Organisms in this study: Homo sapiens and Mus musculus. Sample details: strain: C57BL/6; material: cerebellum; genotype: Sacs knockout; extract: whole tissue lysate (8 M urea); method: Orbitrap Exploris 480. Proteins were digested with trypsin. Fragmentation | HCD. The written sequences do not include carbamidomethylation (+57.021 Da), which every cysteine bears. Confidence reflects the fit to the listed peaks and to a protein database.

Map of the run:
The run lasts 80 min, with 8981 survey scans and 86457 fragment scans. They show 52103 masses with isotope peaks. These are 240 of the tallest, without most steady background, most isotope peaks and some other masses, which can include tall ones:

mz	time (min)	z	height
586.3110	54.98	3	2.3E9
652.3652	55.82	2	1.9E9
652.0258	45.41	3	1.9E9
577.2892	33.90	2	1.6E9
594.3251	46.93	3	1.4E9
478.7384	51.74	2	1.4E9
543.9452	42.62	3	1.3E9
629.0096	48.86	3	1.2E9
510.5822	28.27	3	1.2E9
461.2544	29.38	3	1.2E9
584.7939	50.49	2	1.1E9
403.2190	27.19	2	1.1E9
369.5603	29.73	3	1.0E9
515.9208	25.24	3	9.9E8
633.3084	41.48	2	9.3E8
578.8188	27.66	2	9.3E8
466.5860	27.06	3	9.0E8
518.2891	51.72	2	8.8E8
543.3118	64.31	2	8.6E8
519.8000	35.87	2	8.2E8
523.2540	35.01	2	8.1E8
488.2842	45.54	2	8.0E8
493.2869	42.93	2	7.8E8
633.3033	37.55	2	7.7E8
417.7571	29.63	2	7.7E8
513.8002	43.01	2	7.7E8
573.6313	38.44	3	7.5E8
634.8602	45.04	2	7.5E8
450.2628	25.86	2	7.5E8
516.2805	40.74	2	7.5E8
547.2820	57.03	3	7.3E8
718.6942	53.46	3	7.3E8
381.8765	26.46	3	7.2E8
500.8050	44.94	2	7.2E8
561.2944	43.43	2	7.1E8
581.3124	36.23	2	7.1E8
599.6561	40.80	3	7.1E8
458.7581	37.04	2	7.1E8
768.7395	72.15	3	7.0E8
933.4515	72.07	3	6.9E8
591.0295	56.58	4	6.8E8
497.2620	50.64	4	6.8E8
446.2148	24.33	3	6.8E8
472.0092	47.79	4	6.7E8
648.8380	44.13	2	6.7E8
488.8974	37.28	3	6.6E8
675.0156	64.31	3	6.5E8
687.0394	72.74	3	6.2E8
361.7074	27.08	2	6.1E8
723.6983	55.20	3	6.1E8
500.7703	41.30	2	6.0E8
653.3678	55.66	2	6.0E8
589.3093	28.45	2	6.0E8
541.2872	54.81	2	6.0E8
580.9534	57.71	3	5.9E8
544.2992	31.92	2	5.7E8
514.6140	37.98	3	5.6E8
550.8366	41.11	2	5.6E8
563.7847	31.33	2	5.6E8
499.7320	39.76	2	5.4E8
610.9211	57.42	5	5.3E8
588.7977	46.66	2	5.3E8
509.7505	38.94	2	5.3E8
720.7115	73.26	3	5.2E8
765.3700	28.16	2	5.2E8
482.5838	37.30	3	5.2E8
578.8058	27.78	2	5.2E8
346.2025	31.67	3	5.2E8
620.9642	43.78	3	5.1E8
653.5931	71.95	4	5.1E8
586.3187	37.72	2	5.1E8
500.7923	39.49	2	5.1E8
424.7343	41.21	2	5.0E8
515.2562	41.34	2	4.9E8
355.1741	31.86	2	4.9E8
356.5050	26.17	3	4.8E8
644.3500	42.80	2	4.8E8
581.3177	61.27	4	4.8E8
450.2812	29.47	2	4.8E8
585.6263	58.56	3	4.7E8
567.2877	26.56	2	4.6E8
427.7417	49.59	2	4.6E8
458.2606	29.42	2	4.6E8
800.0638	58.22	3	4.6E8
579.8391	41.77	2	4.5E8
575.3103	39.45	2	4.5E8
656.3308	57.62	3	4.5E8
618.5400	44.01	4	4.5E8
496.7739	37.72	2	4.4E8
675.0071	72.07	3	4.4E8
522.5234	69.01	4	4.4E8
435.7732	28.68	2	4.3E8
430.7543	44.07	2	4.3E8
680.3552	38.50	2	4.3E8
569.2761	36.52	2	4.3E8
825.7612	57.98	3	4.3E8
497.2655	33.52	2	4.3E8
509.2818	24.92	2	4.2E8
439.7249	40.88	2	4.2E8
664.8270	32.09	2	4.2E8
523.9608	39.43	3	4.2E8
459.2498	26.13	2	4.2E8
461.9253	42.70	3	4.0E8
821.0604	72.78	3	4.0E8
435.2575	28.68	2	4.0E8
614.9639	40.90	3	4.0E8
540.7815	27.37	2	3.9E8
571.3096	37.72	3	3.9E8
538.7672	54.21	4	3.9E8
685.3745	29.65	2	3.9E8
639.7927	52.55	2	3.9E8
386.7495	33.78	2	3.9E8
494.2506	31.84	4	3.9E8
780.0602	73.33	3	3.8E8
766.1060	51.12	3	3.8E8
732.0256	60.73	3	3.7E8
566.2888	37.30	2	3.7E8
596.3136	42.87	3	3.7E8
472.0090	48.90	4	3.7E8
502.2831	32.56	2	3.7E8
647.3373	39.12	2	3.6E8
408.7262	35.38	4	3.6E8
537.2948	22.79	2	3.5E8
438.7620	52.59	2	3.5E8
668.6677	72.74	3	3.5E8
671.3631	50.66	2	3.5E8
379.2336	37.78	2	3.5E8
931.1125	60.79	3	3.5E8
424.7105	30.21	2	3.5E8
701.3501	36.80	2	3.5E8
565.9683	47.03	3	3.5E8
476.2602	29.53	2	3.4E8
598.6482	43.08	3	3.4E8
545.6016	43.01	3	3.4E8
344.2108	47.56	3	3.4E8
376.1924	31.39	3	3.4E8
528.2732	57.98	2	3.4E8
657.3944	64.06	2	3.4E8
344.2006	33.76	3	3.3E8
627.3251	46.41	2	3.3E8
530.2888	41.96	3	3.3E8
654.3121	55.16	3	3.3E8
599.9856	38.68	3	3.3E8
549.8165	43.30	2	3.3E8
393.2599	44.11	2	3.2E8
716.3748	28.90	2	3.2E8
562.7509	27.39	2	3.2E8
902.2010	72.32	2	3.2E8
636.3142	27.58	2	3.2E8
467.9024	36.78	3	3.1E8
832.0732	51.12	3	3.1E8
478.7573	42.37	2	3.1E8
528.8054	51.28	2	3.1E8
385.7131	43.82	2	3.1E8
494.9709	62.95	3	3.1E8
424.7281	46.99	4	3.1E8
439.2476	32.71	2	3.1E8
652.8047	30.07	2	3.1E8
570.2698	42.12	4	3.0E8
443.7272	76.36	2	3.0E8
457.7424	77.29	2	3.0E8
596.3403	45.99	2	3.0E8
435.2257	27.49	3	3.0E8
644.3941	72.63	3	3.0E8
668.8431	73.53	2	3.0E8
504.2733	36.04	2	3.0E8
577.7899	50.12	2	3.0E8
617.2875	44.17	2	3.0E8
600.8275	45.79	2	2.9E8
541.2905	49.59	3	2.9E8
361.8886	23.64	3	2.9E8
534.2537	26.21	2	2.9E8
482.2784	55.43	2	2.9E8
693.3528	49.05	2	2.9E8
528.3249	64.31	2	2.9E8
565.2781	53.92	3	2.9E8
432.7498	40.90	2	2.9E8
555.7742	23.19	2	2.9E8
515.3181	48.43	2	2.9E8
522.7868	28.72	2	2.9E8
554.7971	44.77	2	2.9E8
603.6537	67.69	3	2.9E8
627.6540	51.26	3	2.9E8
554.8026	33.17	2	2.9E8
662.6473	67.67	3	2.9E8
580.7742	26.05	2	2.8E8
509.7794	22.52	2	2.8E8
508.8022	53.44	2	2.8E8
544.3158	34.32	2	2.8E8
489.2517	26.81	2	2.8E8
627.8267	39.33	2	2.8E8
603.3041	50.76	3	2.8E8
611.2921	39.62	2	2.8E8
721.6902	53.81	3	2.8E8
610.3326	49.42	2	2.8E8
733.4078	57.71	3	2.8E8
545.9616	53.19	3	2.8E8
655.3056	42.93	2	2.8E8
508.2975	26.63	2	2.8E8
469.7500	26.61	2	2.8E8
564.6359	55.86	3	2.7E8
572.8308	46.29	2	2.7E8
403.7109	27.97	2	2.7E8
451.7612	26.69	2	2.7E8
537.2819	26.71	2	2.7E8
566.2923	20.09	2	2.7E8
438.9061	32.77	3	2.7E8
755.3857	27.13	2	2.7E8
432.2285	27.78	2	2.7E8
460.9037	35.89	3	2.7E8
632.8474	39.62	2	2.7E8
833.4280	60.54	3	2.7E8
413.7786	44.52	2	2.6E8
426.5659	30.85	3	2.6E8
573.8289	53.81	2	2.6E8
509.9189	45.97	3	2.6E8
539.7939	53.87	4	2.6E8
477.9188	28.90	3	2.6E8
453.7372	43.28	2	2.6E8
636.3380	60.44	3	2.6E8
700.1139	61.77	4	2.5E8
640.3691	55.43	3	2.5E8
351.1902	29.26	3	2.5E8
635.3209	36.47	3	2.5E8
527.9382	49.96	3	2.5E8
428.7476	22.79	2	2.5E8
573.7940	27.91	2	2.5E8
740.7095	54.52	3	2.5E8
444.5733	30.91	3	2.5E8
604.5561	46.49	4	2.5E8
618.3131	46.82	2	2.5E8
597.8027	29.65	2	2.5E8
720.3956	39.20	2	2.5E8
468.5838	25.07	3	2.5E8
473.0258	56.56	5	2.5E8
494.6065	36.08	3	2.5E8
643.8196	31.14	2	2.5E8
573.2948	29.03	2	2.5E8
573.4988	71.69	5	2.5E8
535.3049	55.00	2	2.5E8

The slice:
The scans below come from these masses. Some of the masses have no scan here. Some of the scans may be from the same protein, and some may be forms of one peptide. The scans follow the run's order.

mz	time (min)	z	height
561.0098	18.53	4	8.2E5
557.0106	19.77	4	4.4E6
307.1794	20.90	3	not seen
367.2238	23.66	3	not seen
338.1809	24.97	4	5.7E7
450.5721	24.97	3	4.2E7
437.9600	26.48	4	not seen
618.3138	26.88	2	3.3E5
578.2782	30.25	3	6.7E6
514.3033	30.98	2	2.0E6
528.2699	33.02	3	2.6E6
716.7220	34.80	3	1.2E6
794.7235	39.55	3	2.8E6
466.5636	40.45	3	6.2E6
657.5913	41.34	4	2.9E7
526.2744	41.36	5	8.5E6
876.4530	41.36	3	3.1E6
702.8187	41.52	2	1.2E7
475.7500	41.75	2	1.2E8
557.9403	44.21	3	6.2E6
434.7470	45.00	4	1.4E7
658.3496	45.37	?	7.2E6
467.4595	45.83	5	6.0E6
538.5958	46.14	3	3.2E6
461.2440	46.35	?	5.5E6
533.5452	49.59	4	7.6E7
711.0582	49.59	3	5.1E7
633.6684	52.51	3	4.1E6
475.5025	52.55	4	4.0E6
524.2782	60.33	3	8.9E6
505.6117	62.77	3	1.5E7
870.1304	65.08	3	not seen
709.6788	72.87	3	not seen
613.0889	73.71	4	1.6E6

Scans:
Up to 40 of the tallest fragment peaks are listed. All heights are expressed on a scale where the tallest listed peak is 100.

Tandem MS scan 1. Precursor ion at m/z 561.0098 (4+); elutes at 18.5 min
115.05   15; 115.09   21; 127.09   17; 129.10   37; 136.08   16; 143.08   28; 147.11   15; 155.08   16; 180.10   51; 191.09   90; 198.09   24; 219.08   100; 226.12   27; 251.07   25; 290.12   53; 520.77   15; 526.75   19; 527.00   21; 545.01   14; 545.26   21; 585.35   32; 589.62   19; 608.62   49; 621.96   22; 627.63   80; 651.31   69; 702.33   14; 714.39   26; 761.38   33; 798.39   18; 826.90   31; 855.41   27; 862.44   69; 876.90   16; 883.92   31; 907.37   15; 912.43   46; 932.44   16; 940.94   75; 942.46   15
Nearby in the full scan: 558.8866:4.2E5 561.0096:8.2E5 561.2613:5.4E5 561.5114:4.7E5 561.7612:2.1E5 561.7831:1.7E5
ID: M[Oxidation]AAAGGGGGGGRYYGGGNEGGRAPK
Reliability: 0.99
Alternatives: -
Fragment ions: 115.05 is internal GG, 115.09 is internal AA-28, 129.10 is y1-18, 136.08 is imm Y, 143.08 is internal AA, 147.11 is y1, 155.08 is b2-64, 191.09 is a2, 219.08 is b2, 226.12 is b3-64, 290.12 is b3, 545.01 is prec-64(4+), 545.26 is prec-64(4+) 13C, 585.35 is y6, 589.62 is y19(3+), 608.62 is y20(3+), 627.63 is y21(3+), 651.31 is y22(3+), 714.39 is y7, 798.39 is y16(2+), 826.90 is y17(2+), 855.41 is y18(2+), 883.92 is y19(2+), 912.43 is y20(2+), 940.94 is y21(2+)

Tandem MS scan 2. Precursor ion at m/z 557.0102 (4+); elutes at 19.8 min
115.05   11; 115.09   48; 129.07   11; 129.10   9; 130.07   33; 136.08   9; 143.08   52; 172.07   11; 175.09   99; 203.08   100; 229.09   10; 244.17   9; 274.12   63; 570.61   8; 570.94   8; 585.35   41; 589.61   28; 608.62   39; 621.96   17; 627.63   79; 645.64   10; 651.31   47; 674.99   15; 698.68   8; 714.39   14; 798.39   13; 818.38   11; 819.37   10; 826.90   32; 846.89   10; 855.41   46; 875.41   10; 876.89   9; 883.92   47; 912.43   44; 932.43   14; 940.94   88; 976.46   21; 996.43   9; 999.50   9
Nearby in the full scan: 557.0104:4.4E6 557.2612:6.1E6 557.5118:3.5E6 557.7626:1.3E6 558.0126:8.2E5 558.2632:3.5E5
Against scan 1, the neutral mass is about 16.00 Da lighter. The peaks in common include scan 1's y18(2+), y19(2+), y19(3+), y20(2+), y20(3+), y21(2+), y21(3+) and y22(3+). Moved by the same mass: scan 1's b2 to 203.08, b3 to 274.12.
ID: MAAAGGGGGGGRYYGGGNEGGRAPK
Reliability: 0.99
Alternatives: -
Fragment ions: 115.05 is internal GG, 115.09 is internal AA-28, 129.07 is internal AG, 129.10 is y1-18, 136.08 is imm Y, 143.08 is internal AA, 172.07 is internal GN, 175.09 is a2, 203.08 is b2, 229.09 is internal GGN, 244.17 is y2, 274.12 is b3, 570.61 is y18(3+), 585.35 is y6, 589.61 is y19(3+), 608.62 is y20(3+), 627.63 is y21(3+), 651.31 is y22(3+), 674.99 is y23(3+), 714.39 is y7, 798.39 is y16(2+), 818.38 is y17-17(2+), 826.90 is y17(2+), 846.89 is y18-17(2+), 855.41 is y18(2+), 875.41 is y19-17(2+), 883.92 is y19(2+), 912.43 is y20(2+), 932.43 is y21-17(2+), 940.94 is y21(2+), 976.46 is y22(2+), 999.50 is y11

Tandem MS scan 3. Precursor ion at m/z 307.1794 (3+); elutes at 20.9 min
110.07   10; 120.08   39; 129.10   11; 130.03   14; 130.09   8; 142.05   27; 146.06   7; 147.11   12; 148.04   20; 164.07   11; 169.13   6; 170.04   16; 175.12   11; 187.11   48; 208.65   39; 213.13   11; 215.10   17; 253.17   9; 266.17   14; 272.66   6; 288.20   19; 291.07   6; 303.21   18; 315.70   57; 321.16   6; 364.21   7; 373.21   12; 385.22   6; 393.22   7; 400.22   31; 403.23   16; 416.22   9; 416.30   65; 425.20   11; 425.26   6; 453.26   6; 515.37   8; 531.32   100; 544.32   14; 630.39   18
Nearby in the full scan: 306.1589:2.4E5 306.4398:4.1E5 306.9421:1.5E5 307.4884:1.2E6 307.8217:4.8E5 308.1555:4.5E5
ID: KCVDKIR as its M+1 isotope
Reliability: 0.98
Alternatives: -
Fragment ions: 175.12 is y1, 187.11 is internal VD-28, 208.65 is y3(2+), 215.10 is internal VD, 266.17 is y4(2+), 288.20 is y2, 315.70 is y5(2+), 416.30 is y3, 531.32 is y4, 630.39 is y5

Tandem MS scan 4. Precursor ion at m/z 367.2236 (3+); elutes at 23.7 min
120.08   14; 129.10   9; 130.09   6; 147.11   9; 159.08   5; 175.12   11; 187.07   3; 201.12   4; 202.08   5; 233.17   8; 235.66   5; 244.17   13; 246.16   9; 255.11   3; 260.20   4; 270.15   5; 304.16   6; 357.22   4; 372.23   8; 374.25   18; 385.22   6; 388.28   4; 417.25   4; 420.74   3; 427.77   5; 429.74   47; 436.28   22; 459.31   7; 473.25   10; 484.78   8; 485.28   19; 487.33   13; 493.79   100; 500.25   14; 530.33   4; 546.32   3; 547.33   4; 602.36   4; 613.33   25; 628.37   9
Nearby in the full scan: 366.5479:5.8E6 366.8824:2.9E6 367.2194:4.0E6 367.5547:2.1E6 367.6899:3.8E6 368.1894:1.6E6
ID: LDRLDLARK
Reliability: 0.99
Alternatives: -
Fragment ions: 129.10 is y1-18, 130.09 is y1-17, 147.11 is y1, 201.12 is a2, 235.66 is y4-17(2+), 244.17 is y4(2+), 357.22 is a3, 374.25 is y3, 385.22 is b3, 436.28 is y7(2+), 484.78 is y8-18(2+), 485.28 is y8-17(2+), 487.33 is y4, 493.79 is y8(2+), 500.25 is internal DRLD, 602.36 is y5, 613.33 is b5

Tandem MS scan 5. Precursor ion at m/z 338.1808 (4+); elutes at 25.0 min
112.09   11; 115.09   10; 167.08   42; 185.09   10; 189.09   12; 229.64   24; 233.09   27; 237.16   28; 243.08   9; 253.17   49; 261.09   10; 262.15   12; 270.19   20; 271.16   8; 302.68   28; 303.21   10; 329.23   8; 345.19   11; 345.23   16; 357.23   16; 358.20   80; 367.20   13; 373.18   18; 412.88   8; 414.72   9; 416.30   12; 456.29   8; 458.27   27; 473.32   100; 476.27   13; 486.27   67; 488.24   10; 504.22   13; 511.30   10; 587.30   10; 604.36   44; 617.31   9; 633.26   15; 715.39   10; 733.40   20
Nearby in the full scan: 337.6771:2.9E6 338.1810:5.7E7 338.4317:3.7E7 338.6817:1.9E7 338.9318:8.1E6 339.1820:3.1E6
ID: LRSEMEMGLRK
Reliability: 0.99
Alternatives: -
Fragment ions: 112.09 is imm R-17, 233.09 is internal EM-28, 237.16 is y4(2+), 243.08 is internal EM-18, 253.17 is b2-17, 261.09 is internal EM, 270.19 is b2, 302.68 is y5(2+), 303.21 is y2, 329.23 is a3, 357.23 is b3, 358.20 is y6-18(2+), 367.20 is y6(2+), 373.18 is internal RSE, 412.88 is y10(3+), 416.30 is y3, 456.29 is y4-17, 458.27 is a4, 473.32 is y4, 486.27 is b4, 488.24 is y8-18(2+), 604.36 is y5, 617.31 is b5, 715.39 is y6-18, 733.40 is y6

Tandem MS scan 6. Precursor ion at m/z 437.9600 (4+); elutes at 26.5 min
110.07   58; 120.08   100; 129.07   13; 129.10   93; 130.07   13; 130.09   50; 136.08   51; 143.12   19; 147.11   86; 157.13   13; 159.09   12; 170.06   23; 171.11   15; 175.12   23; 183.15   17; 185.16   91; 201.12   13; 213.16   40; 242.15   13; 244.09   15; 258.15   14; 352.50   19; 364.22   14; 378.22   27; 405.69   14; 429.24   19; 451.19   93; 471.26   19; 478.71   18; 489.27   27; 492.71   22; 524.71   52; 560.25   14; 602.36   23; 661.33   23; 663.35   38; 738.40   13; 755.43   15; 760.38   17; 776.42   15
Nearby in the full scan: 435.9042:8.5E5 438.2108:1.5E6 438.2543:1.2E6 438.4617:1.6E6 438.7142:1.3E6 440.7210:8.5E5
ID: AFDRHCNM[Oxidation]VLENVK
Reliability: 0.90
Alternatives: -
Fragment ions: 110.07 is imm H, 120.08 is imm F, 129.10 is y1-18, 130.09 is y1-17, 147.11 is y1, 185.16 is internal VL-28, 213.16 is internal VL, 244.09 is internal EN, 451.19 is b7(2+), 471.26 is y4-18, 489.27 is y4, 524.71 is b8(2+), 602.36 is y5

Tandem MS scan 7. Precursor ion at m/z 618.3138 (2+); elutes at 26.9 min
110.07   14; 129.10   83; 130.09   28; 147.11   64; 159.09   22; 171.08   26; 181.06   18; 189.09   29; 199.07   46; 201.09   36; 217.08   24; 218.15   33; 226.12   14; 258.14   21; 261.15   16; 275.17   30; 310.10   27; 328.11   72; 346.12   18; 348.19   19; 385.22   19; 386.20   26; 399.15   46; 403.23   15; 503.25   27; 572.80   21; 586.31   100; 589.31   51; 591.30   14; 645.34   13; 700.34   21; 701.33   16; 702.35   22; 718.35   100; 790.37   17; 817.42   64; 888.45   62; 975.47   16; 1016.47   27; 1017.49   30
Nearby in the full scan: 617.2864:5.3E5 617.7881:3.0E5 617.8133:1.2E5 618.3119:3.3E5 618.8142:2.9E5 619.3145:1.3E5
ID: M[Oxidation]REIVGWSNK
Reliability: 0.99
Alternatives: -
Fragment ions: 129.10 is y1-18, 130.09 is y1-17, 147.11 is y1, 159.09 is imm W, 261.15 is y2, 348.19 is y3, 586.31 is prec-64(2+), 591.30 is y5, 645.34 is b5, 702.35 is b6, 888.45 is b7, 975.47 is b8
Another precursor seems to contribute: ESEAVEWQQK, 2+, precursor 617.29. Ions: 217.08 is b2, 275.17 is y2, 346.12 is b3, 403.23 is y3, 589.31 is y4, 718.35 is y5, 817.42 is y6

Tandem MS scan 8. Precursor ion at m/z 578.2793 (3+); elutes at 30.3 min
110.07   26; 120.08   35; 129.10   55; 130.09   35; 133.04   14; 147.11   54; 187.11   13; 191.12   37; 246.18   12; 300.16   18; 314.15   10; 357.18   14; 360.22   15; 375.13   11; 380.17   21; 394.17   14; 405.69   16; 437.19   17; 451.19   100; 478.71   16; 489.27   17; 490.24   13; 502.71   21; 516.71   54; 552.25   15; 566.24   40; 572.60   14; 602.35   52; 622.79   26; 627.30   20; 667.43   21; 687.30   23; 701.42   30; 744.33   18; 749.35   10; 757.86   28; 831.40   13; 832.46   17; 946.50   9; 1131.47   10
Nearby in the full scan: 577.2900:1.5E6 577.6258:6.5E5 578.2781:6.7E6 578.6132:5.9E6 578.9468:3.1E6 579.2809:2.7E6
Relative to scan 6, the neutral mass is about 15.99 Da lighter. Shared peaks include that scan's b7(2+), y1, y4 and y5. Moved by the same mass, divided by the ion's charge: that scan's b8(2+) to 516.71.
ID: AFDRHCNMVLENVK
Reliability: 0.99
Alternatives: -
Fragment ions: 110.07 is imm H, 120.08 is imm F, 129.10 is y1-18, 130.09 is y1-17, 133.04 is imm C(cam), 147.11 is y1, 191.12 is a2, 246.18 is y2, 314.15 is b5(2+), 357.18 is internal LEN, 360.22 is y3, 394.17 is b6(2+), 451.19 is b7(2+), 489.27 is y4, 490.24 is b4, 516.71 is b8(2+), 566.24 is b9(2+), 572.60 is prec-17(3+), 602.35 is y5, 622.79 is b10(2+), 627.30 is b5, 687.30 is b11(2+), 701.42 is y6, 744.33 is b12(2+), 749.35 is y12-17(2+), 757.86 is y12(2+), 831.40 is y13(2+), 832.46 is y7, 946.50 is y8, 1131.47 is b9

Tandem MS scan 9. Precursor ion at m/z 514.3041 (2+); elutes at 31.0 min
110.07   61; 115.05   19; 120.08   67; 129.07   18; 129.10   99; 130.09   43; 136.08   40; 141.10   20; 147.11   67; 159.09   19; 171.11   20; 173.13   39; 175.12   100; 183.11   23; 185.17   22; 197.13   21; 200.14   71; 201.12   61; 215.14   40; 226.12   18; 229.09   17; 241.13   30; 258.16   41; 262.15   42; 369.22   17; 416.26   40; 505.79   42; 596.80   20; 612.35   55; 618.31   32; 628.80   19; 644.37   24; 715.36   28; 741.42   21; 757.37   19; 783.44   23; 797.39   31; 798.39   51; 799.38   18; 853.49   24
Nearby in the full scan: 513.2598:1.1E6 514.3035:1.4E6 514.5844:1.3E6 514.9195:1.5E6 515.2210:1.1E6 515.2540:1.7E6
ID: NLRLDLQR
Reliability: 0.90
Alternatives: -
Fragment ions: 175.12 is y1, 200.14 is a2, 416.26 is y3, 505.79 is prec-17(2+), 612.35 is b5, 644.37 is y5, 783.44 is y6-17, 853.49 is b7

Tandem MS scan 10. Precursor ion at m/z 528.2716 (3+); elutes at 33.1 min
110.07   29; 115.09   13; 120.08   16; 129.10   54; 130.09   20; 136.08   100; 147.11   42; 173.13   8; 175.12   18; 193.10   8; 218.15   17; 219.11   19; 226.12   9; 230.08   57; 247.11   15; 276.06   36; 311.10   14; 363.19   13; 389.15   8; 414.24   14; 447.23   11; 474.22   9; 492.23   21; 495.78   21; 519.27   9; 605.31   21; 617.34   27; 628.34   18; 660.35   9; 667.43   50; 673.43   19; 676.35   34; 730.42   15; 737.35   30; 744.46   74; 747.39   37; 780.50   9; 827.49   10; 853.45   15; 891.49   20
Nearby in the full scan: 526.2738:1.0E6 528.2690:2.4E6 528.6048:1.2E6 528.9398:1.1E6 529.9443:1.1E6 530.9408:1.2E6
ID: GKFTTSDVAAIETDK
Reliability: 0.99
Alternatives: -
Fragment ions: 120.08 is imm F, 129.10 is y1-18, 130.09 is y1-17, 147.11 is y1, 363.19 is y3, 474.22 is y4-18, 492.23 is y4, 605.31 is y5, 676.35 is y6, 737.35 is b7, 747.39 is y7

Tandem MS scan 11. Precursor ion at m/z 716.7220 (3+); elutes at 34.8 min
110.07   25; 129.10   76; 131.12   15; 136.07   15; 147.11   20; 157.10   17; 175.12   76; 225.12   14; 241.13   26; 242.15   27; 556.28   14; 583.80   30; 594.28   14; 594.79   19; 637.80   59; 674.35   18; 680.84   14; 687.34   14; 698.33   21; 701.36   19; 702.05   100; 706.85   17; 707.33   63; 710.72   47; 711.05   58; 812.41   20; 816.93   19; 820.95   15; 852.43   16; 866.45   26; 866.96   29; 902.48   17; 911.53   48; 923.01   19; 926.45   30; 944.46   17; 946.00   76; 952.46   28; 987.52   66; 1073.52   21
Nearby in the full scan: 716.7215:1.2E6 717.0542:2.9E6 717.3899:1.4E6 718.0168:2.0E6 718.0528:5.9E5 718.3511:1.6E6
ID: TRSYGSTASVRAPLGAGVIER
Reliability: 0.90
Alternatives: -
Fragment ions: 129.10 is internal GV-28, 136.07 is imm Y, 157.10 is internal GV, 175.12 is y1, 241.13 is b2-17, 242.15 is internal LGA, 583.80 is b11(2+), 710.72 is prec-18(3+), 711.05 is prec-17(3+), 816.93 is b17(2+), 820.95 is y17(2+), 866.45 is b18(2+), 902.48 is y18(2+), 911.53 is y9, 923.01 is b19(2+), 946.00 is y19(2+), 987.52 is b20(2+)

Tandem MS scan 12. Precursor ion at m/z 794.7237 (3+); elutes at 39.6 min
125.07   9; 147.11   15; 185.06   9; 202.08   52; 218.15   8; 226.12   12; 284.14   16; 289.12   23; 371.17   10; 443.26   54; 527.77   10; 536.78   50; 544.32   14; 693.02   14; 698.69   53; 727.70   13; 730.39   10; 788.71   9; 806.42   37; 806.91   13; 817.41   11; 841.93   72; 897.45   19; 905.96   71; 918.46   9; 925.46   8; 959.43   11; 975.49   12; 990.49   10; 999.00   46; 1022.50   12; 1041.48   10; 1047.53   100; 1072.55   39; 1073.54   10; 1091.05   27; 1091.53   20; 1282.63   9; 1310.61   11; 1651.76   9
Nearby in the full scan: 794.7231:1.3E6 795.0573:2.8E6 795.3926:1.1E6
ID: SNSPWQANRPTAPGTSWTPQAK
Reliability: 0.99
Alternatives: -
Fragment ions: 147.11 is y1, 185.06 is b2-17, 202.08 is b2, 218.15 is y2, 226.12 is internal PQ, 284.14 is internal PW, 289.12 is b3, 371.17 is internal SPW, 443.26 is y4, 527.77 is y10-18(2+), 536.78 is y10(2+), 544.32 is y5, 698.69 is y19(3+), 727.70 is y20(3+), 730.39 is y6, 806.42 is y15(2+), 817.41 is y7, 841.93 is y16(2+), 897.45 is y17-17(2+), 905.96 is y17(2+), 918.46 is y8, 975.49 is y9, 990.49 is y18-17(2+), 999.00 is y18(2+), 1041.48 is b9, 1047.53 is y19(2+), 1072.55 is y10, 1091.05 is y20(2+), 1282.63 is a12, 1310.61 is b12

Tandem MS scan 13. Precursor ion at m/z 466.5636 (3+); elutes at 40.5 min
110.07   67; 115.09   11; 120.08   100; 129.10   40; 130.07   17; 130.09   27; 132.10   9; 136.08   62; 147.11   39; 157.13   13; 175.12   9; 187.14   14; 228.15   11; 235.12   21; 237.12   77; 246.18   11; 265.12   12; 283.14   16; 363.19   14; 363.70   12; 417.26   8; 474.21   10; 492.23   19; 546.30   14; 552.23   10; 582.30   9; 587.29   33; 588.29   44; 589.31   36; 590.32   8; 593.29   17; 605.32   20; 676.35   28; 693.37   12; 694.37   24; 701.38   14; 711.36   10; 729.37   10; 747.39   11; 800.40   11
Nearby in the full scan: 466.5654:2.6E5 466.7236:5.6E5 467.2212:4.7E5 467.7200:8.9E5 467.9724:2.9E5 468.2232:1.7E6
Compared with scan 10, this peptide measures about 185.12 Da lighter. Shared peaks include that scan's y1, y3, y4, y5, y6 and y7. Moved by the same mass: that scan's b7 to 552.23 (b5 here).
ID: FTTSDVAAIETDK
Reliability: 0.99
Alternatives: -
Fragment ions: 120.08 is imm F, 129.10 is y1-18, 130.09 is y1-17, 147.11 is y1, 363.19 is y3, 474.21 is y4-18, 492.23 is y4, 552.23 is b5, 588.29 is y5-17, 605.32 is y5, 676.35 is y6, 729.37 is y7-18, 747.39 is y7

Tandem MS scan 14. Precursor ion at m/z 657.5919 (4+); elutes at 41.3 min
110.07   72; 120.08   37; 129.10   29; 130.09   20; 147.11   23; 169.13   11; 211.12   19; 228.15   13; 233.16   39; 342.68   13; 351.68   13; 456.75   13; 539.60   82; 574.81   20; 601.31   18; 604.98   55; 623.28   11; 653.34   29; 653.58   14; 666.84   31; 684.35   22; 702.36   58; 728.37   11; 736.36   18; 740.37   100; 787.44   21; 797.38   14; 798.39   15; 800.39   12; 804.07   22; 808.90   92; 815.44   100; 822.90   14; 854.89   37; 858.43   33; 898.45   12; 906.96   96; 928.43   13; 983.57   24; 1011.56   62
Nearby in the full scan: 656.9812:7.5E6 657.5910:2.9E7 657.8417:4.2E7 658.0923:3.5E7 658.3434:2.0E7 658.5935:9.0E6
ID: ARPEFTLPVHFYGRVEHTSQGAK
Reliability: 0.99
Alternatives: -
Fragment ions: 110.07 is imm H, 120.08 is imm F, 129.10 is y1-18, 130.09 is y1-17, 147.11 is y1, 211.12 is b2-17, 228.15 is b2, 342.68 is b6-18(2+), 351.68 is b6(2+), 456.75 is b8(2+), 539.60 is y14(3+), 574.81 is b10(2+), 601.31 is b5, 604.98 is y16(3+), 653.34 is prec-17(4+), 666.84 is y12(2+), 684.35 is b6-18, 702.36 is b6, 728.37 is y7, 740.37 is y13(2+), 787.44 is a7, 804.07 is b21(3+), 808.90 is y14(2+), 815.44 is b7, 858.43 is y15(2+), 898.45 is y16-17(2+), 906.96 is y16(2+), 983.57 is a9, 1011.56 is b9

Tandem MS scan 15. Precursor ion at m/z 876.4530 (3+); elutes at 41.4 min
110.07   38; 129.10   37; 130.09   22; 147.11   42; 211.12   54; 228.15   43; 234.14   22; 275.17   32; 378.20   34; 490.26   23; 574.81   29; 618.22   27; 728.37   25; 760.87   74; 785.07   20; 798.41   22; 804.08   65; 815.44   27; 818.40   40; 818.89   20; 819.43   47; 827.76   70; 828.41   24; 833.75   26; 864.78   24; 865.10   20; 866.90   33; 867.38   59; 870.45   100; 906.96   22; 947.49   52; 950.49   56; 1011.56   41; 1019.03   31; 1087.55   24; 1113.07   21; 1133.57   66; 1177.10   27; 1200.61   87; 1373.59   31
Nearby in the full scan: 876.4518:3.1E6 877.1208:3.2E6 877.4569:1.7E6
Same neutral mass as scan 14, in a different charge state and at about the same time. Recurring here: that scan's b2, b7, b9, b10(2+), y1, y7 and y16(2+).
ID: ARPEFTLPVHFYGRVEHTSQGAK
Reliability: 0.99
Alternatives: -
Fragment ions: 110.07 is imm H, 129.10 is y1-18, 130.09 is y1-17, 147.11 is y1, 211.12 is b2-17, 228.15 is b2, 275.17 is y3, 490.26 is y5, 574.81 is b10(2+), 728.37 is y7, 798.41 is b7-17, 815.44 is b7, 870.45 is prec-18(3+), 906.96 is y16(2+), 950.49 is b16(2+), 1011.56 is b9, 1019.03 is b17(2+), 1087.55 is y19(2+), 1113.07 is b19(2+), 1177.10 is b20(2+), 1200.61 is y21(2+)

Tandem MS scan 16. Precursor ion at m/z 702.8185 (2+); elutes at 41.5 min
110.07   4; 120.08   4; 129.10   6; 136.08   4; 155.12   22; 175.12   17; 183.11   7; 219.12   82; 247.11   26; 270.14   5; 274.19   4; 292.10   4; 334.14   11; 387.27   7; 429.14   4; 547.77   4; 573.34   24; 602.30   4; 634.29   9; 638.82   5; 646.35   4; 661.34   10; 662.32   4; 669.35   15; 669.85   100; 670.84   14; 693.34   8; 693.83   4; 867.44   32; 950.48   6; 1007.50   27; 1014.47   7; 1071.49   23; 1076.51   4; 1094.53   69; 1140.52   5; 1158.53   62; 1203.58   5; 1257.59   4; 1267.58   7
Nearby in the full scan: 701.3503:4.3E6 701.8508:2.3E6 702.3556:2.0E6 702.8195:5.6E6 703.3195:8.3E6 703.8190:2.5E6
ID: M[Oxidation]VSGM[Oxidation]YMGELVR
Reliability: 0.98
Alternatives: -
Fragment ions: 136.08 is imm Y, 175.12 is y1, 183.11 is b2-64, 219.12 is a2, 247.11 is b2, 270.14 is b3-64, 274.19 is y2, 292.10 is internal SGM[Oxidation], 334.14 is b3, 387.27 is y3, 573.34 is y5, 867.44 is y7, 950.48 is y8-64, 1007.50 is y9-64, 1014.47 is y8, 1071.49 is y9, 1094.53 is y10-64, 1140.52 is y10-18, 1158.53 is y10, 1257.59 is y11

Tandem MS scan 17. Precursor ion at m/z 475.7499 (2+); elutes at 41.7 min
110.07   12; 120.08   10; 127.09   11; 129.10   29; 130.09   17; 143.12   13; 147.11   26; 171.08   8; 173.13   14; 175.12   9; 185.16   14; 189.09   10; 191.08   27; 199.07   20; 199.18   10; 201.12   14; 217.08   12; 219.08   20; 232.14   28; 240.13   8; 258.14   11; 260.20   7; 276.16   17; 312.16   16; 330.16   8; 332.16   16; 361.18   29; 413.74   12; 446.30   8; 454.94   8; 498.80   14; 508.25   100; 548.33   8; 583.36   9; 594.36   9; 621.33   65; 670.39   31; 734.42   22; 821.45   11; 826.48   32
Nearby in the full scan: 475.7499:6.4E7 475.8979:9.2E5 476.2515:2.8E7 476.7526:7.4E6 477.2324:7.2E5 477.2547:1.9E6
ID: ESLLFEGR
Reliability: 0.99
Alternatives: -
Fragment ions: 120.08 is imm F, 173.13 is internal SL-28, 175.12 is y1, 189.09 is a2, 199.07 is b2-18, 201.12 is internal SL, 217.08 is b2, 232.14 is y2, 312.16 is b3-18, 330.16 is b3, 361.18 is y3, 508.25 is y4, 621.33 is y5, 734.42 is y6, 821.45 is y7
Another precursor seems to contribute: M[Oxidation]ALVGLGVSHSVLK, 3+, precursor 476.27. Ions: 147.11 is y1, 219.08 is b2, 260.20 is y2, 332.16 is b3, 446.30 is y4, 583.36 is y5, 670.39 is y6, 826.48 is y8

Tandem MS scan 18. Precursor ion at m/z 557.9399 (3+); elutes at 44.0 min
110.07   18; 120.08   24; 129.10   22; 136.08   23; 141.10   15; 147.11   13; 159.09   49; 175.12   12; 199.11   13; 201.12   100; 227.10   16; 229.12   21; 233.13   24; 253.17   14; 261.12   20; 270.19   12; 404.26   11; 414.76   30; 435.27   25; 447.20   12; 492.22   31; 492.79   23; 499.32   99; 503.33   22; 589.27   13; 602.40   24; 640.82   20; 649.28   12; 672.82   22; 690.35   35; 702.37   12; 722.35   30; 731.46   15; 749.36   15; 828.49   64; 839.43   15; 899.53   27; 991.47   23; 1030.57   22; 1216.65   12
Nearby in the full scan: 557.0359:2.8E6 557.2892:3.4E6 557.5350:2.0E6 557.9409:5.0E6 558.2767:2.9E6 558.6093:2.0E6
ID: DIVNM[Oxidation]LMHHDRFK
Reliability: 0.70
Alternatives: DIVNMLM[Oxidation]HHDRFK (prob. 0.30)
These differ only in where the modification sits.
Fragment ions for the leading candidate: 110.07 is imm H, 120.08 is imm F, 129.10 is y1-18, 147.11 is y1, 201.12 is a2, 229.12 is b2, 640.82 is y10-64(2+), 672.82 is y10(2+), 690.35 is y11-64(2+), 702.37 is y5, 722.35 is y11(2+), 839.43 is y6
Another precursor seems to contribute: RSTM[Oxidation]VGTPYWMAPEVVTRK, 4+, precursor 557.04. Ions: 404.26 is y3, 492.22 is b4, 503.33 is y4, 602.40 is y5, 749.36 is b7, 828.49 is y7, 899.53 is y8, 1030.57 is y9, 1216.65 is y10

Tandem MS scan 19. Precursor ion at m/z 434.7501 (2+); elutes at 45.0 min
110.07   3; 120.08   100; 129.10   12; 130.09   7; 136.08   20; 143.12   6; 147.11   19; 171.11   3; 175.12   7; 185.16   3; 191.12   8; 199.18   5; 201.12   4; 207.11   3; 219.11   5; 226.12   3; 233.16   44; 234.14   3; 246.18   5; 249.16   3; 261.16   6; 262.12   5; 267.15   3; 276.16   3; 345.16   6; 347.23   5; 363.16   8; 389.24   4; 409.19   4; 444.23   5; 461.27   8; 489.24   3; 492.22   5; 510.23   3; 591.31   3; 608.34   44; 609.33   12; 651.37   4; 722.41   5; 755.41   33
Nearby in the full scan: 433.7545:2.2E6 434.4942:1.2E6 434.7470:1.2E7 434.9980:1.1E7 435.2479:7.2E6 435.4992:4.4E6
ID: LFFNTVK
Reliability: 0.98
Alternatives: -
Fragment ions: 120.08 is imm F, 129.10 is y1-18, 130.09 is y1-17, 147.11 is y1, 201.12 is internal TV, 233.16 is a2, 246.18 is y2, 261.16 is b2, 262.12 is internal FN, 345.16 is internal FNT-18, 347.23 is y3, 363.16 is internal FNT, 409.19 is internal FFN, 461.27 is y4, 510.23 is internal FFNT, 608.34 is y5, 755.41 is y6

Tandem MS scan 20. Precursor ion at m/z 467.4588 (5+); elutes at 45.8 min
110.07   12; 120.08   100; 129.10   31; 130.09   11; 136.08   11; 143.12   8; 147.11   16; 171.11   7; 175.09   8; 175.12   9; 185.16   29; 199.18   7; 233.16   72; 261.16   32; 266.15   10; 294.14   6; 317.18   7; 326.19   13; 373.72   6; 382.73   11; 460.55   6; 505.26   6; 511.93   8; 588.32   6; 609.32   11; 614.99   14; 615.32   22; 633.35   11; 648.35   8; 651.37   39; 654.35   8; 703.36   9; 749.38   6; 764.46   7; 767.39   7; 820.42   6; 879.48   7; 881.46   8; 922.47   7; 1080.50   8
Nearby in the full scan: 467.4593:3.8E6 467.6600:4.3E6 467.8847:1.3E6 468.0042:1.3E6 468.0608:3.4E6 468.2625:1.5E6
ID: LFLVQT[Dehydrated]VQQASKEDIPGRGHK
Reliability: 0.20
Alternatives: LFLVQTVQQAS[Dehydrated]KEDIPGRGHK (prob. 0.10); LFLVQTVQQASKE[Dehydrated]DIPGRGHK (prob. 0.05)
These differ only in where the modification sits.
Fragment ions for the leading candidate: 110.07 is imm H, 120.08 is imm F, 129.10 is y1-18, 130.09 is y1-17, 147.11 is y1, 233.16 is a2, 261.16 is b2, 326.19 is y6(2+), 382.73 is y7(2+), 505.26 is internal PGRGH, 651.37 is y6, 703.36 is y13-17(2+), 764.46 is y7, 767.39 is y14-17(2+), 879.48 is y8, 922.47 is y17-17(2+)

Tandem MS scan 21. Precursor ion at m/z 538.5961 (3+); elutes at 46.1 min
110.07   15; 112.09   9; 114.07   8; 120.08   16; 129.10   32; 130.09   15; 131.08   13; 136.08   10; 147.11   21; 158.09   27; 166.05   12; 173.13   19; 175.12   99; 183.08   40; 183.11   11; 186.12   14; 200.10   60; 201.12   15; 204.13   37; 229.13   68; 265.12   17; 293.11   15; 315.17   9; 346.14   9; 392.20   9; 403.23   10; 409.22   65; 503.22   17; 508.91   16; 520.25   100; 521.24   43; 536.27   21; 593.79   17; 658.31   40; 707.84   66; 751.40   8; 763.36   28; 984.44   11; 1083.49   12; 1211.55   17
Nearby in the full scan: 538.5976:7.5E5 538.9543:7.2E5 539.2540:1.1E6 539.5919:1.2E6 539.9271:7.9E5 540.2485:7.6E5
ID: AQVEDAFRYMAQGK
Reliability: 0.99
Alternatives: -
Fragment ions: 112.09 is imm R-17, 120.08 is imm F, 129.10 is y1-18, 130.09 is y1-17, 136.08 is imm Y, 147.11 is y1, 183.08 is b2-17, 186.12 is y2-18, 200.10 is b2, 204.13 is y2, 315.17 is y3-17, 403.23 is y4, 536.27 is y9(2+), 593.79 is y10(2+), 658.31 is y11(2+), 707.84 is y12(2+), 763.36 is y13-17(2+), 1211.55 is b10

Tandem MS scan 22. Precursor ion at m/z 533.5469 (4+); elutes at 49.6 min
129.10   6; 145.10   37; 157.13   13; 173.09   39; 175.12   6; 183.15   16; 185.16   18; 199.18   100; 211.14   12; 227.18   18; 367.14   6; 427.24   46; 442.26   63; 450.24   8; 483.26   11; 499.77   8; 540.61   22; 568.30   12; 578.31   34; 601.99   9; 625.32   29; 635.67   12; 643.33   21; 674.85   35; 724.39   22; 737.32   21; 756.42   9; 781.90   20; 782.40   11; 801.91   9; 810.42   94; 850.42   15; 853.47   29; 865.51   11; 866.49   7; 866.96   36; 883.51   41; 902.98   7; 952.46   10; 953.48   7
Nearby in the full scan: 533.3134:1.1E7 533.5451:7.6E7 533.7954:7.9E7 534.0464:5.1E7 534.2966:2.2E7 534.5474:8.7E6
ID: LITAIGDVVNHDPAVGDRLR
Reliability: 0.99
Alternatives: -
Fragment ions: 145.10 is internal TA-28, 173.09 is internal TA, 175.12 is y1, 199.18 is a2, 227.18 is b2, 367.14 is internal NHD, 442.26 is y8(2+), 450.24 is y12(3+), 483.26 is y13(3+), 499.77 is y9(2+), 540.61 is y15(3+), 568.30 is y10(2+), 578.31 is y16(3+), 601.99 is y17(3+), 625.32 is y11(2+), 635.67 is y18(3+), 674.85 is y12(2+), 724.39 is y13(2+), 781.90 is y14(2+), 801.91 is y15-17(2+), 810.42 is y15(2+), 865.51 is y8-18, 866.49 is y8-17, 866.96 is y16(2+), 883.51 is y8

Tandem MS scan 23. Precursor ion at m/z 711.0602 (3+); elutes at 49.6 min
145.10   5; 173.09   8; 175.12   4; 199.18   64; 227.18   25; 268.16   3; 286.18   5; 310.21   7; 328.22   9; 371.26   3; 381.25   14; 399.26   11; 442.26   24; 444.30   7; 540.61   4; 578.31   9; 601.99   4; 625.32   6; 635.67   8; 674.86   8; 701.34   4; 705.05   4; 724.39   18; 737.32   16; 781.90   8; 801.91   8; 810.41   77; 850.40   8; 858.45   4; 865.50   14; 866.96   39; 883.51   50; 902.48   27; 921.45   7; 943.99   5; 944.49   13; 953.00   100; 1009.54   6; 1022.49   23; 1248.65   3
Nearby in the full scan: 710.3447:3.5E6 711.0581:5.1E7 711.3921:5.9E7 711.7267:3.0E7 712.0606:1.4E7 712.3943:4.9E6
Same neutral mass as scan 22, in a different charge state and at about the same time. Shared peaks include that scan's y11(2+), y12(2+), y13(2+), y14(2+), y15(2+), y16(2+), y17(3+) and y18(3+).
ID: LITAIGDVVNHDPAVGDRLR
Reliability: 0.99
Alternatives: -
Fragment ions: 145.10 is internal TA-28, 173.09 is internal TA, 175.12 is y1, 199.18 is a2, 227.18 is b2, 268.16 is internal PAV, 286.18 is internal ITA, 310.21 is b3-18, 328.22 is b3, 371.26 is a4, 381.25 is b4-18, 399.26 is b4, 442.26 is y8(2+), 444.30 is y3, 601.99 is y17(3+), 625.32 is y11(2+), 635.67 is y18(3+), 674.86 is y12(2+), 705.05 is prec-18(3+), 724.39 is y13(2+), 781.90 is y14(2+), 801.91 is y15-17(2+), 810.41 is y15(2+), 858.45 is y16-17(2+), 865.50 is y8-18, 866.96 is y16(2+), 883.51 is y8, 902.48 is y17(2+), 943.99 is y18-18(2+), 944.49 is y18-17(2+), 953.00 is y18(2+), 1009.54 is y19(2+), 1248.65 is b12

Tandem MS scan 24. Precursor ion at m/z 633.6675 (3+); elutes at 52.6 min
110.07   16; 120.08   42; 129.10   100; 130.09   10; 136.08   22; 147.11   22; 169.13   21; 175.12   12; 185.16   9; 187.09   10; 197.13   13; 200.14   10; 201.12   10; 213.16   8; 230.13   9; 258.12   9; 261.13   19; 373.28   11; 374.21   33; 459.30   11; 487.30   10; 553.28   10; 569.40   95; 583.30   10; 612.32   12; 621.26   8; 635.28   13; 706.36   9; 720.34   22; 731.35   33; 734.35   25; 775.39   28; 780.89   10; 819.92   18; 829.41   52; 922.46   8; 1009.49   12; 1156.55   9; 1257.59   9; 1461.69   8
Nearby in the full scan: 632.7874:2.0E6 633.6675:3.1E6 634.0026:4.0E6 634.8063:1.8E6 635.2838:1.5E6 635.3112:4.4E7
ID: KLPVGFTFSFPCRQSK
Reliability: 0.99
Alternatives: -
Fragment ions: 120.08 is imm F, 129.10 is y1-18, 130.09 is y1-17, 147.11 is y1, 553.28 is y14(3+), 731.35 is y12(2+), 775.39 is y6, 780.89 is y13(2+), 829.41 is y14(2+), 922.46 is y7, 1009.49 is y8, 1257.59 is y10, 1461.69 is y12

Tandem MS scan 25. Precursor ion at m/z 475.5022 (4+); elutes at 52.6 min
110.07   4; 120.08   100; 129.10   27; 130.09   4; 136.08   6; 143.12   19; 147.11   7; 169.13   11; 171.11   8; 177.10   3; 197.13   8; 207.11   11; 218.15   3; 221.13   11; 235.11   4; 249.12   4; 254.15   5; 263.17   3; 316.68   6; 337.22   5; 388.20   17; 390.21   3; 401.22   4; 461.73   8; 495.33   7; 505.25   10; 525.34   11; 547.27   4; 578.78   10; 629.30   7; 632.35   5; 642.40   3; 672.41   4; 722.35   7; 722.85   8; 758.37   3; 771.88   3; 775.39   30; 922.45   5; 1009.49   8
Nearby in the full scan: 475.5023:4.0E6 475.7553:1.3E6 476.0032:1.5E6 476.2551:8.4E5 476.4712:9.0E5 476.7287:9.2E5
The same neutral mass as scan 24, at another charge and at about the same time. Recurring here: that scan's y1, y6, y7 and y8.
ID: KLPVGFTFSFPCRQSK
Reliability: 0.90
Alternatives: -
Fragment ions: 120.08 is imm F, 129.10 is y1-18, 130.09 is y1-17, 147.11 is y1, 169.13 is internal PV-28, 197.13 is internal PV, 207.11 is internal FS-28, 221.13 is internal FT-28, 235.11 is internal FS, 249.12 is internal FT, 254.15 is internal PVG, 388.20 is y6(2+), 401.22 is internal PVGF, 461.73 is y7(2+), 495.33 is b5, 505.25 is y8(2+), 578.78 is y9(2+), 629.30 is y10(2+), 642.40 is b6, 722.35 is y12-18(2+), 722.85 is y12-18(2+) 13C, 758.37 is y6-17, 771.88 is y13-18(2+), 775.39 is y6, 922.45 is y7, 1009.49 is y8

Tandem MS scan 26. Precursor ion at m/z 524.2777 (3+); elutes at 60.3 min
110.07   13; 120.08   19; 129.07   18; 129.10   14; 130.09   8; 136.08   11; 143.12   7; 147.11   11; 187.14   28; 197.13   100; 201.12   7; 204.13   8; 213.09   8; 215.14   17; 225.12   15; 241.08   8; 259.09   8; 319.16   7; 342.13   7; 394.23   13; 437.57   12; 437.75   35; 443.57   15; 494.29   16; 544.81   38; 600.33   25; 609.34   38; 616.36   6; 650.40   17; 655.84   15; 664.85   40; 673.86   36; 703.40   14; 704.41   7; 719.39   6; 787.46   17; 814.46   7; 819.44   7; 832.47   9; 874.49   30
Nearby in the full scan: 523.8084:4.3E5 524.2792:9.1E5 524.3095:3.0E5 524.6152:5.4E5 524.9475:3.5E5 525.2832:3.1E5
ID: [Gln->pyro-Glu]-QIEETLSHFRLSK
Reliability: 0.99
Alternatives: -
Fragment ions: 110.07 is imm H, 120.08 is imm F, 129.10 is y1-18, 130.09 is y1-17, 147.11 is y1, 187.14 is internal TL-28, 197.13 is a2, 201.12 is internal LS, 215.14 is internal TL, 225.12 is b2, 241.08 is internal EE-18, 259.09 is internal EE, 394.23 is y6(2+), 437.75 is y7(2+), 494.29 is y8(2+), 544.81 is y9(2+), 600.33 is y10-18(2+), 609.34 is y10(2+), 650.40 is y5, 664.85 is y11-18(2+), 673.86 is y11(2+), 787.46 is y6, 874.49 is y7

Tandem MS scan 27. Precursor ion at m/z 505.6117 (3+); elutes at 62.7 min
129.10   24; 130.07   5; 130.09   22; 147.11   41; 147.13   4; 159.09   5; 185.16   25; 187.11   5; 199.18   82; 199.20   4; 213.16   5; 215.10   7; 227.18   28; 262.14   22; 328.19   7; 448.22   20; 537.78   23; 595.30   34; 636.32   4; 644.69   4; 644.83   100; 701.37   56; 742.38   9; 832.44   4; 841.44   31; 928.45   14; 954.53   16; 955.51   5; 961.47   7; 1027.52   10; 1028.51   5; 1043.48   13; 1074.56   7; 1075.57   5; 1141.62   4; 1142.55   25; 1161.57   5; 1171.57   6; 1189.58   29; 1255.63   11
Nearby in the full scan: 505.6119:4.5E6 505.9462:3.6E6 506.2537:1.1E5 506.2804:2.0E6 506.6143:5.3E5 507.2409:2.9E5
ID: ILVDLERLDWDK
Reliability: 0.99
Alternatives: -
Fragment ions: 129.10 is y1-18, 130.09 is y1-17, 147.11 is y1, 159.09 is imm W, 185.16 is internal LV-28, 187.11 is internal VD-28, 199.18 is a2, 213.16 is internal LV, 215.10 is internal VD, 227.18 is b2, 262.14 is y2, 328.19 is internal LVD, 448.22 is y3, 537.78 is y8(2+), 595.30 is y9(2+), 636.32 is y10-17(2+), 644.83 is y10(2+), 701.37 is y11(2+), 832.44 is y6, 961.47 is y7, 1074.56 is y8, 1171.57 is y9-18, 1189.58 is y9

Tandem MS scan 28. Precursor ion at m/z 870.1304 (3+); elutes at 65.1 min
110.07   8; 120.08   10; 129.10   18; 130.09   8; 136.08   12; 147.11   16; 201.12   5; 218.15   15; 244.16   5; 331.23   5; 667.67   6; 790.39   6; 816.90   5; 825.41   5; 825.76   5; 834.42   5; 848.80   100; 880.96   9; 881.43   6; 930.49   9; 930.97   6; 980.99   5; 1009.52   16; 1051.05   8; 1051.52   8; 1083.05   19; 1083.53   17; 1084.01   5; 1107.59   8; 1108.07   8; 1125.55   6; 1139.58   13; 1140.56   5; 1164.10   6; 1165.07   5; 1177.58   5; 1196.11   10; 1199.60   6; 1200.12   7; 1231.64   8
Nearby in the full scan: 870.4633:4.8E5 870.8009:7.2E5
ID: VRYLEEERPFAIEQVTGM[Oxidation]LLAK
Reliability: 0.90
Alternatives: -
Fragment ions: 120.08 is b2-17(2+), 129.10 is y1-18, 130.09 is y1-17, 136.08 is imm Y, 147.11 is y1, 201.12 is y2-17, 218.15 is y2, 331.23 is y3, 790.39 is b6, 848.80 is prec-64(3+), 880.96 is b14(2+), 930.49 is b15(2+), 980.99 is b16(2+), 1009.52 is b17(2+), 1083.05 is b18(2+), 1139.58 is b19(2+), 1196.11 is b20(2+), 1231.64 is b21(2+)

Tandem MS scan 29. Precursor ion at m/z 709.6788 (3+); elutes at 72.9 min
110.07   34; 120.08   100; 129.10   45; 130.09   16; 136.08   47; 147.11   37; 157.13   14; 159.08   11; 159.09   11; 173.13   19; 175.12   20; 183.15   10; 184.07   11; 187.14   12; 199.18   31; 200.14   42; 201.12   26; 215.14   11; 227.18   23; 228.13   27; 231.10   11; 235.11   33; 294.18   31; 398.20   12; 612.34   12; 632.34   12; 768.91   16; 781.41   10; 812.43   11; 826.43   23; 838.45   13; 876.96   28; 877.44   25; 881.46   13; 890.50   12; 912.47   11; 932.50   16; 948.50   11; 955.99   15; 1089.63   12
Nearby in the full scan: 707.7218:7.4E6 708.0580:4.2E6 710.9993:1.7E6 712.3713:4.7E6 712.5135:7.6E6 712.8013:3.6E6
ID: ESSATDEAWRLLSTYLER
Reliability: 0.90
Alternatives: -
Fragment ions: 136.08 is imm Y, 159.09 is imm W, 175.12 is y1, 768.91 is y12(2+), 826.43 is y13(2+), 876.96 is y14(2+), 881.46 is y7, 912.47 is y15(2+), 955.99 is y16(2+)

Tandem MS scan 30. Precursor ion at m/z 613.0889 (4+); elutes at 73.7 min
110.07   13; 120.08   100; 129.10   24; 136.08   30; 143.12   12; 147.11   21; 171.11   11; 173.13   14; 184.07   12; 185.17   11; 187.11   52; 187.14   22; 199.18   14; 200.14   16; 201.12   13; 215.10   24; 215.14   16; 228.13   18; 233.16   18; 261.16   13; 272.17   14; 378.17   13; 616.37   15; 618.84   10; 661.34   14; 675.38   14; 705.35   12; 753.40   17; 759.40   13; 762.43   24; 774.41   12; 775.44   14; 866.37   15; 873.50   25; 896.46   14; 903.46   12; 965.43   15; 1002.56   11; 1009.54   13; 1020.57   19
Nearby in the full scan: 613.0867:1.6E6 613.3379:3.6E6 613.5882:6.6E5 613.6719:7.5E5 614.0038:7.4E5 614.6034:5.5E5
ID: TLLEGSGLESIINIIHSSLAEPR
Reliability: 0.90
Alternatives: -
Fragment ions: 110.07 is imm H, 187.14 is a2, 215.14 is b2, 272.17 is y2, 618.84 is y11(2+), 675.38 is y12(2+), 759.40 is y7, 775.44 is y14(2+), 896.46 is y8, 1009.54 is y9

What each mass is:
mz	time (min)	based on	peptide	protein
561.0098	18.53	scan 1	M[Oxidation]AAAGGGGGGGRYYGGGNEGGRAPK	Hnrnpl
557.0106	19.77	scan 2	MAAAGGGGGGGRYYGGGNEGGRAPK	Hnrnpl
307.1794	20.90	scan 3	KCVDKIR as its M+1 isotope	Top1
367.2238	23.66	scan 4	LDRLDLARK	Cope
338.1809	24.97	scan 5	LRSEMEMGLRK	Hk1
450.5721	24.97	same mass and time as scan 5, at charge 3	LRSEMEMGLRK	Hk1
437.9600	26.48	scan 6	AFDRHCNM[Oxidation]VLENVK	Snrpd2
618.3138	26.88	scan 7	M[Oxidation]REIVGWSNK	Gad1
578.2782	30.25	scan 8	AFDRHCNMVLENVK	Snrpd2
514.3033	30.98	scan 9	NLRLDLQR	Psmd5
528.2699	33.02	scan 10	GKFTTSDVAAIETDK	Hk1
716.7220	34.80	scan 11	TRSYGSTASVRAPLGAGVIER	Lysmd2
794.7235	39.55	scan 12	SNSPWQANRPTAPGTSWTPQAK	Gak
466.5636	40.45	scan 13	FTTSDVAAIETDK	Hk1
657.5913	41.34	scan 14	ARPEFTLPVHFYGRVEHTSQGAK	Pygm
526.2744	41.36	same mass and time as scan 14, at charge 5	ARPEFTLPVHFYGRVEHTSQGAK	Pygm
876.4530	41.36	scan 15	ARPEFTLPVHFYGRVEHTSQGAK	Pygm
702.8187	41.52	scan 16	M[Oxidation]VSGM[Oxidation]YMGELVR	Hk1
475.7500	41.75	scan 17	ESLLFEGR	Hk1
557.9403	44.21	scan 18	DIVNM[Oxidation]LMHHDRFK (site uncertain)	Pygm (or a close relative)
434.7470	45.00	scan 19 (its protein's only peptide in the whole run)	LFFNTVK	Shprh (rests on one peptide)
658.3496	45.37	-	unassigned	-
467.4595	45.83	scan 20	LFLVQT[Dehydrated]VQQASKEDIPGRGHK (only a guess)	Lxn, if the peptide is right
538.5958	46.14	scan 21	AQVEDAFRYMAQGK	Fasn
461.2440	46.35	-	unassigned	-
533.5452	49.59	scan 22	LITAIGDVVNHDPAVGDRLR	Pygm
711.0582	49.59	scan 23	LITAIGDVVNHDPAVGDRLR	Pygm
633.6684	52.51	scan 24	KLPVGFTFSFPCRQSK	Hk1
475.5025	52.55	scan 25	KLPVGFTFSFPCRQSK	Hk1
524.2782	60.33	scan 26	[Gln->pyro-Glu]-QIEETLSHFRLSK	Hk1
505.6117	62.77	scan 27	ILVDLERLDWDK	Pygm
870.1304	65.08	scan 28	VRYLEEERPFAIEQVTGM[Oxidation]LLAK	Hspa4l
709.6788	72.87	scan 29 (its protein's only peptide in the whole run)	ESSATDEAWRLLSTYLER	Nup160 (rests on one peptide)
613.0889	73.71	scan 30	TLLEGSGLESIINIIHSSLAEPR	Fasn

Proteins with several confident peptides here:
- Scans 5, 10, 13, 16, 17, 24, 25 and 26: 7 peptides of Hexokinase-1 (Hk1, P17710). These scans cover residues 203-218, 352-363, 372-379, 388-402, 525-537 and 547-557 of its 974 residues.
- Scans 14, 15, 18, 22, 23 and 27: 4 peptides of Glycogen phosphorylase, muscle form (Pygm, Q9WUB3). These scans cover residues 193-215, 353-364, 623-642 and 761-773 of its 842 residues. 1 of the peptides could also come from a close relative.
- Scans 21 and 30: 2 peptides of Fatty acid synthase (Fasn, P19096). These scans cover residues 1827-1840 and 2476-2498 of its 2504 residues.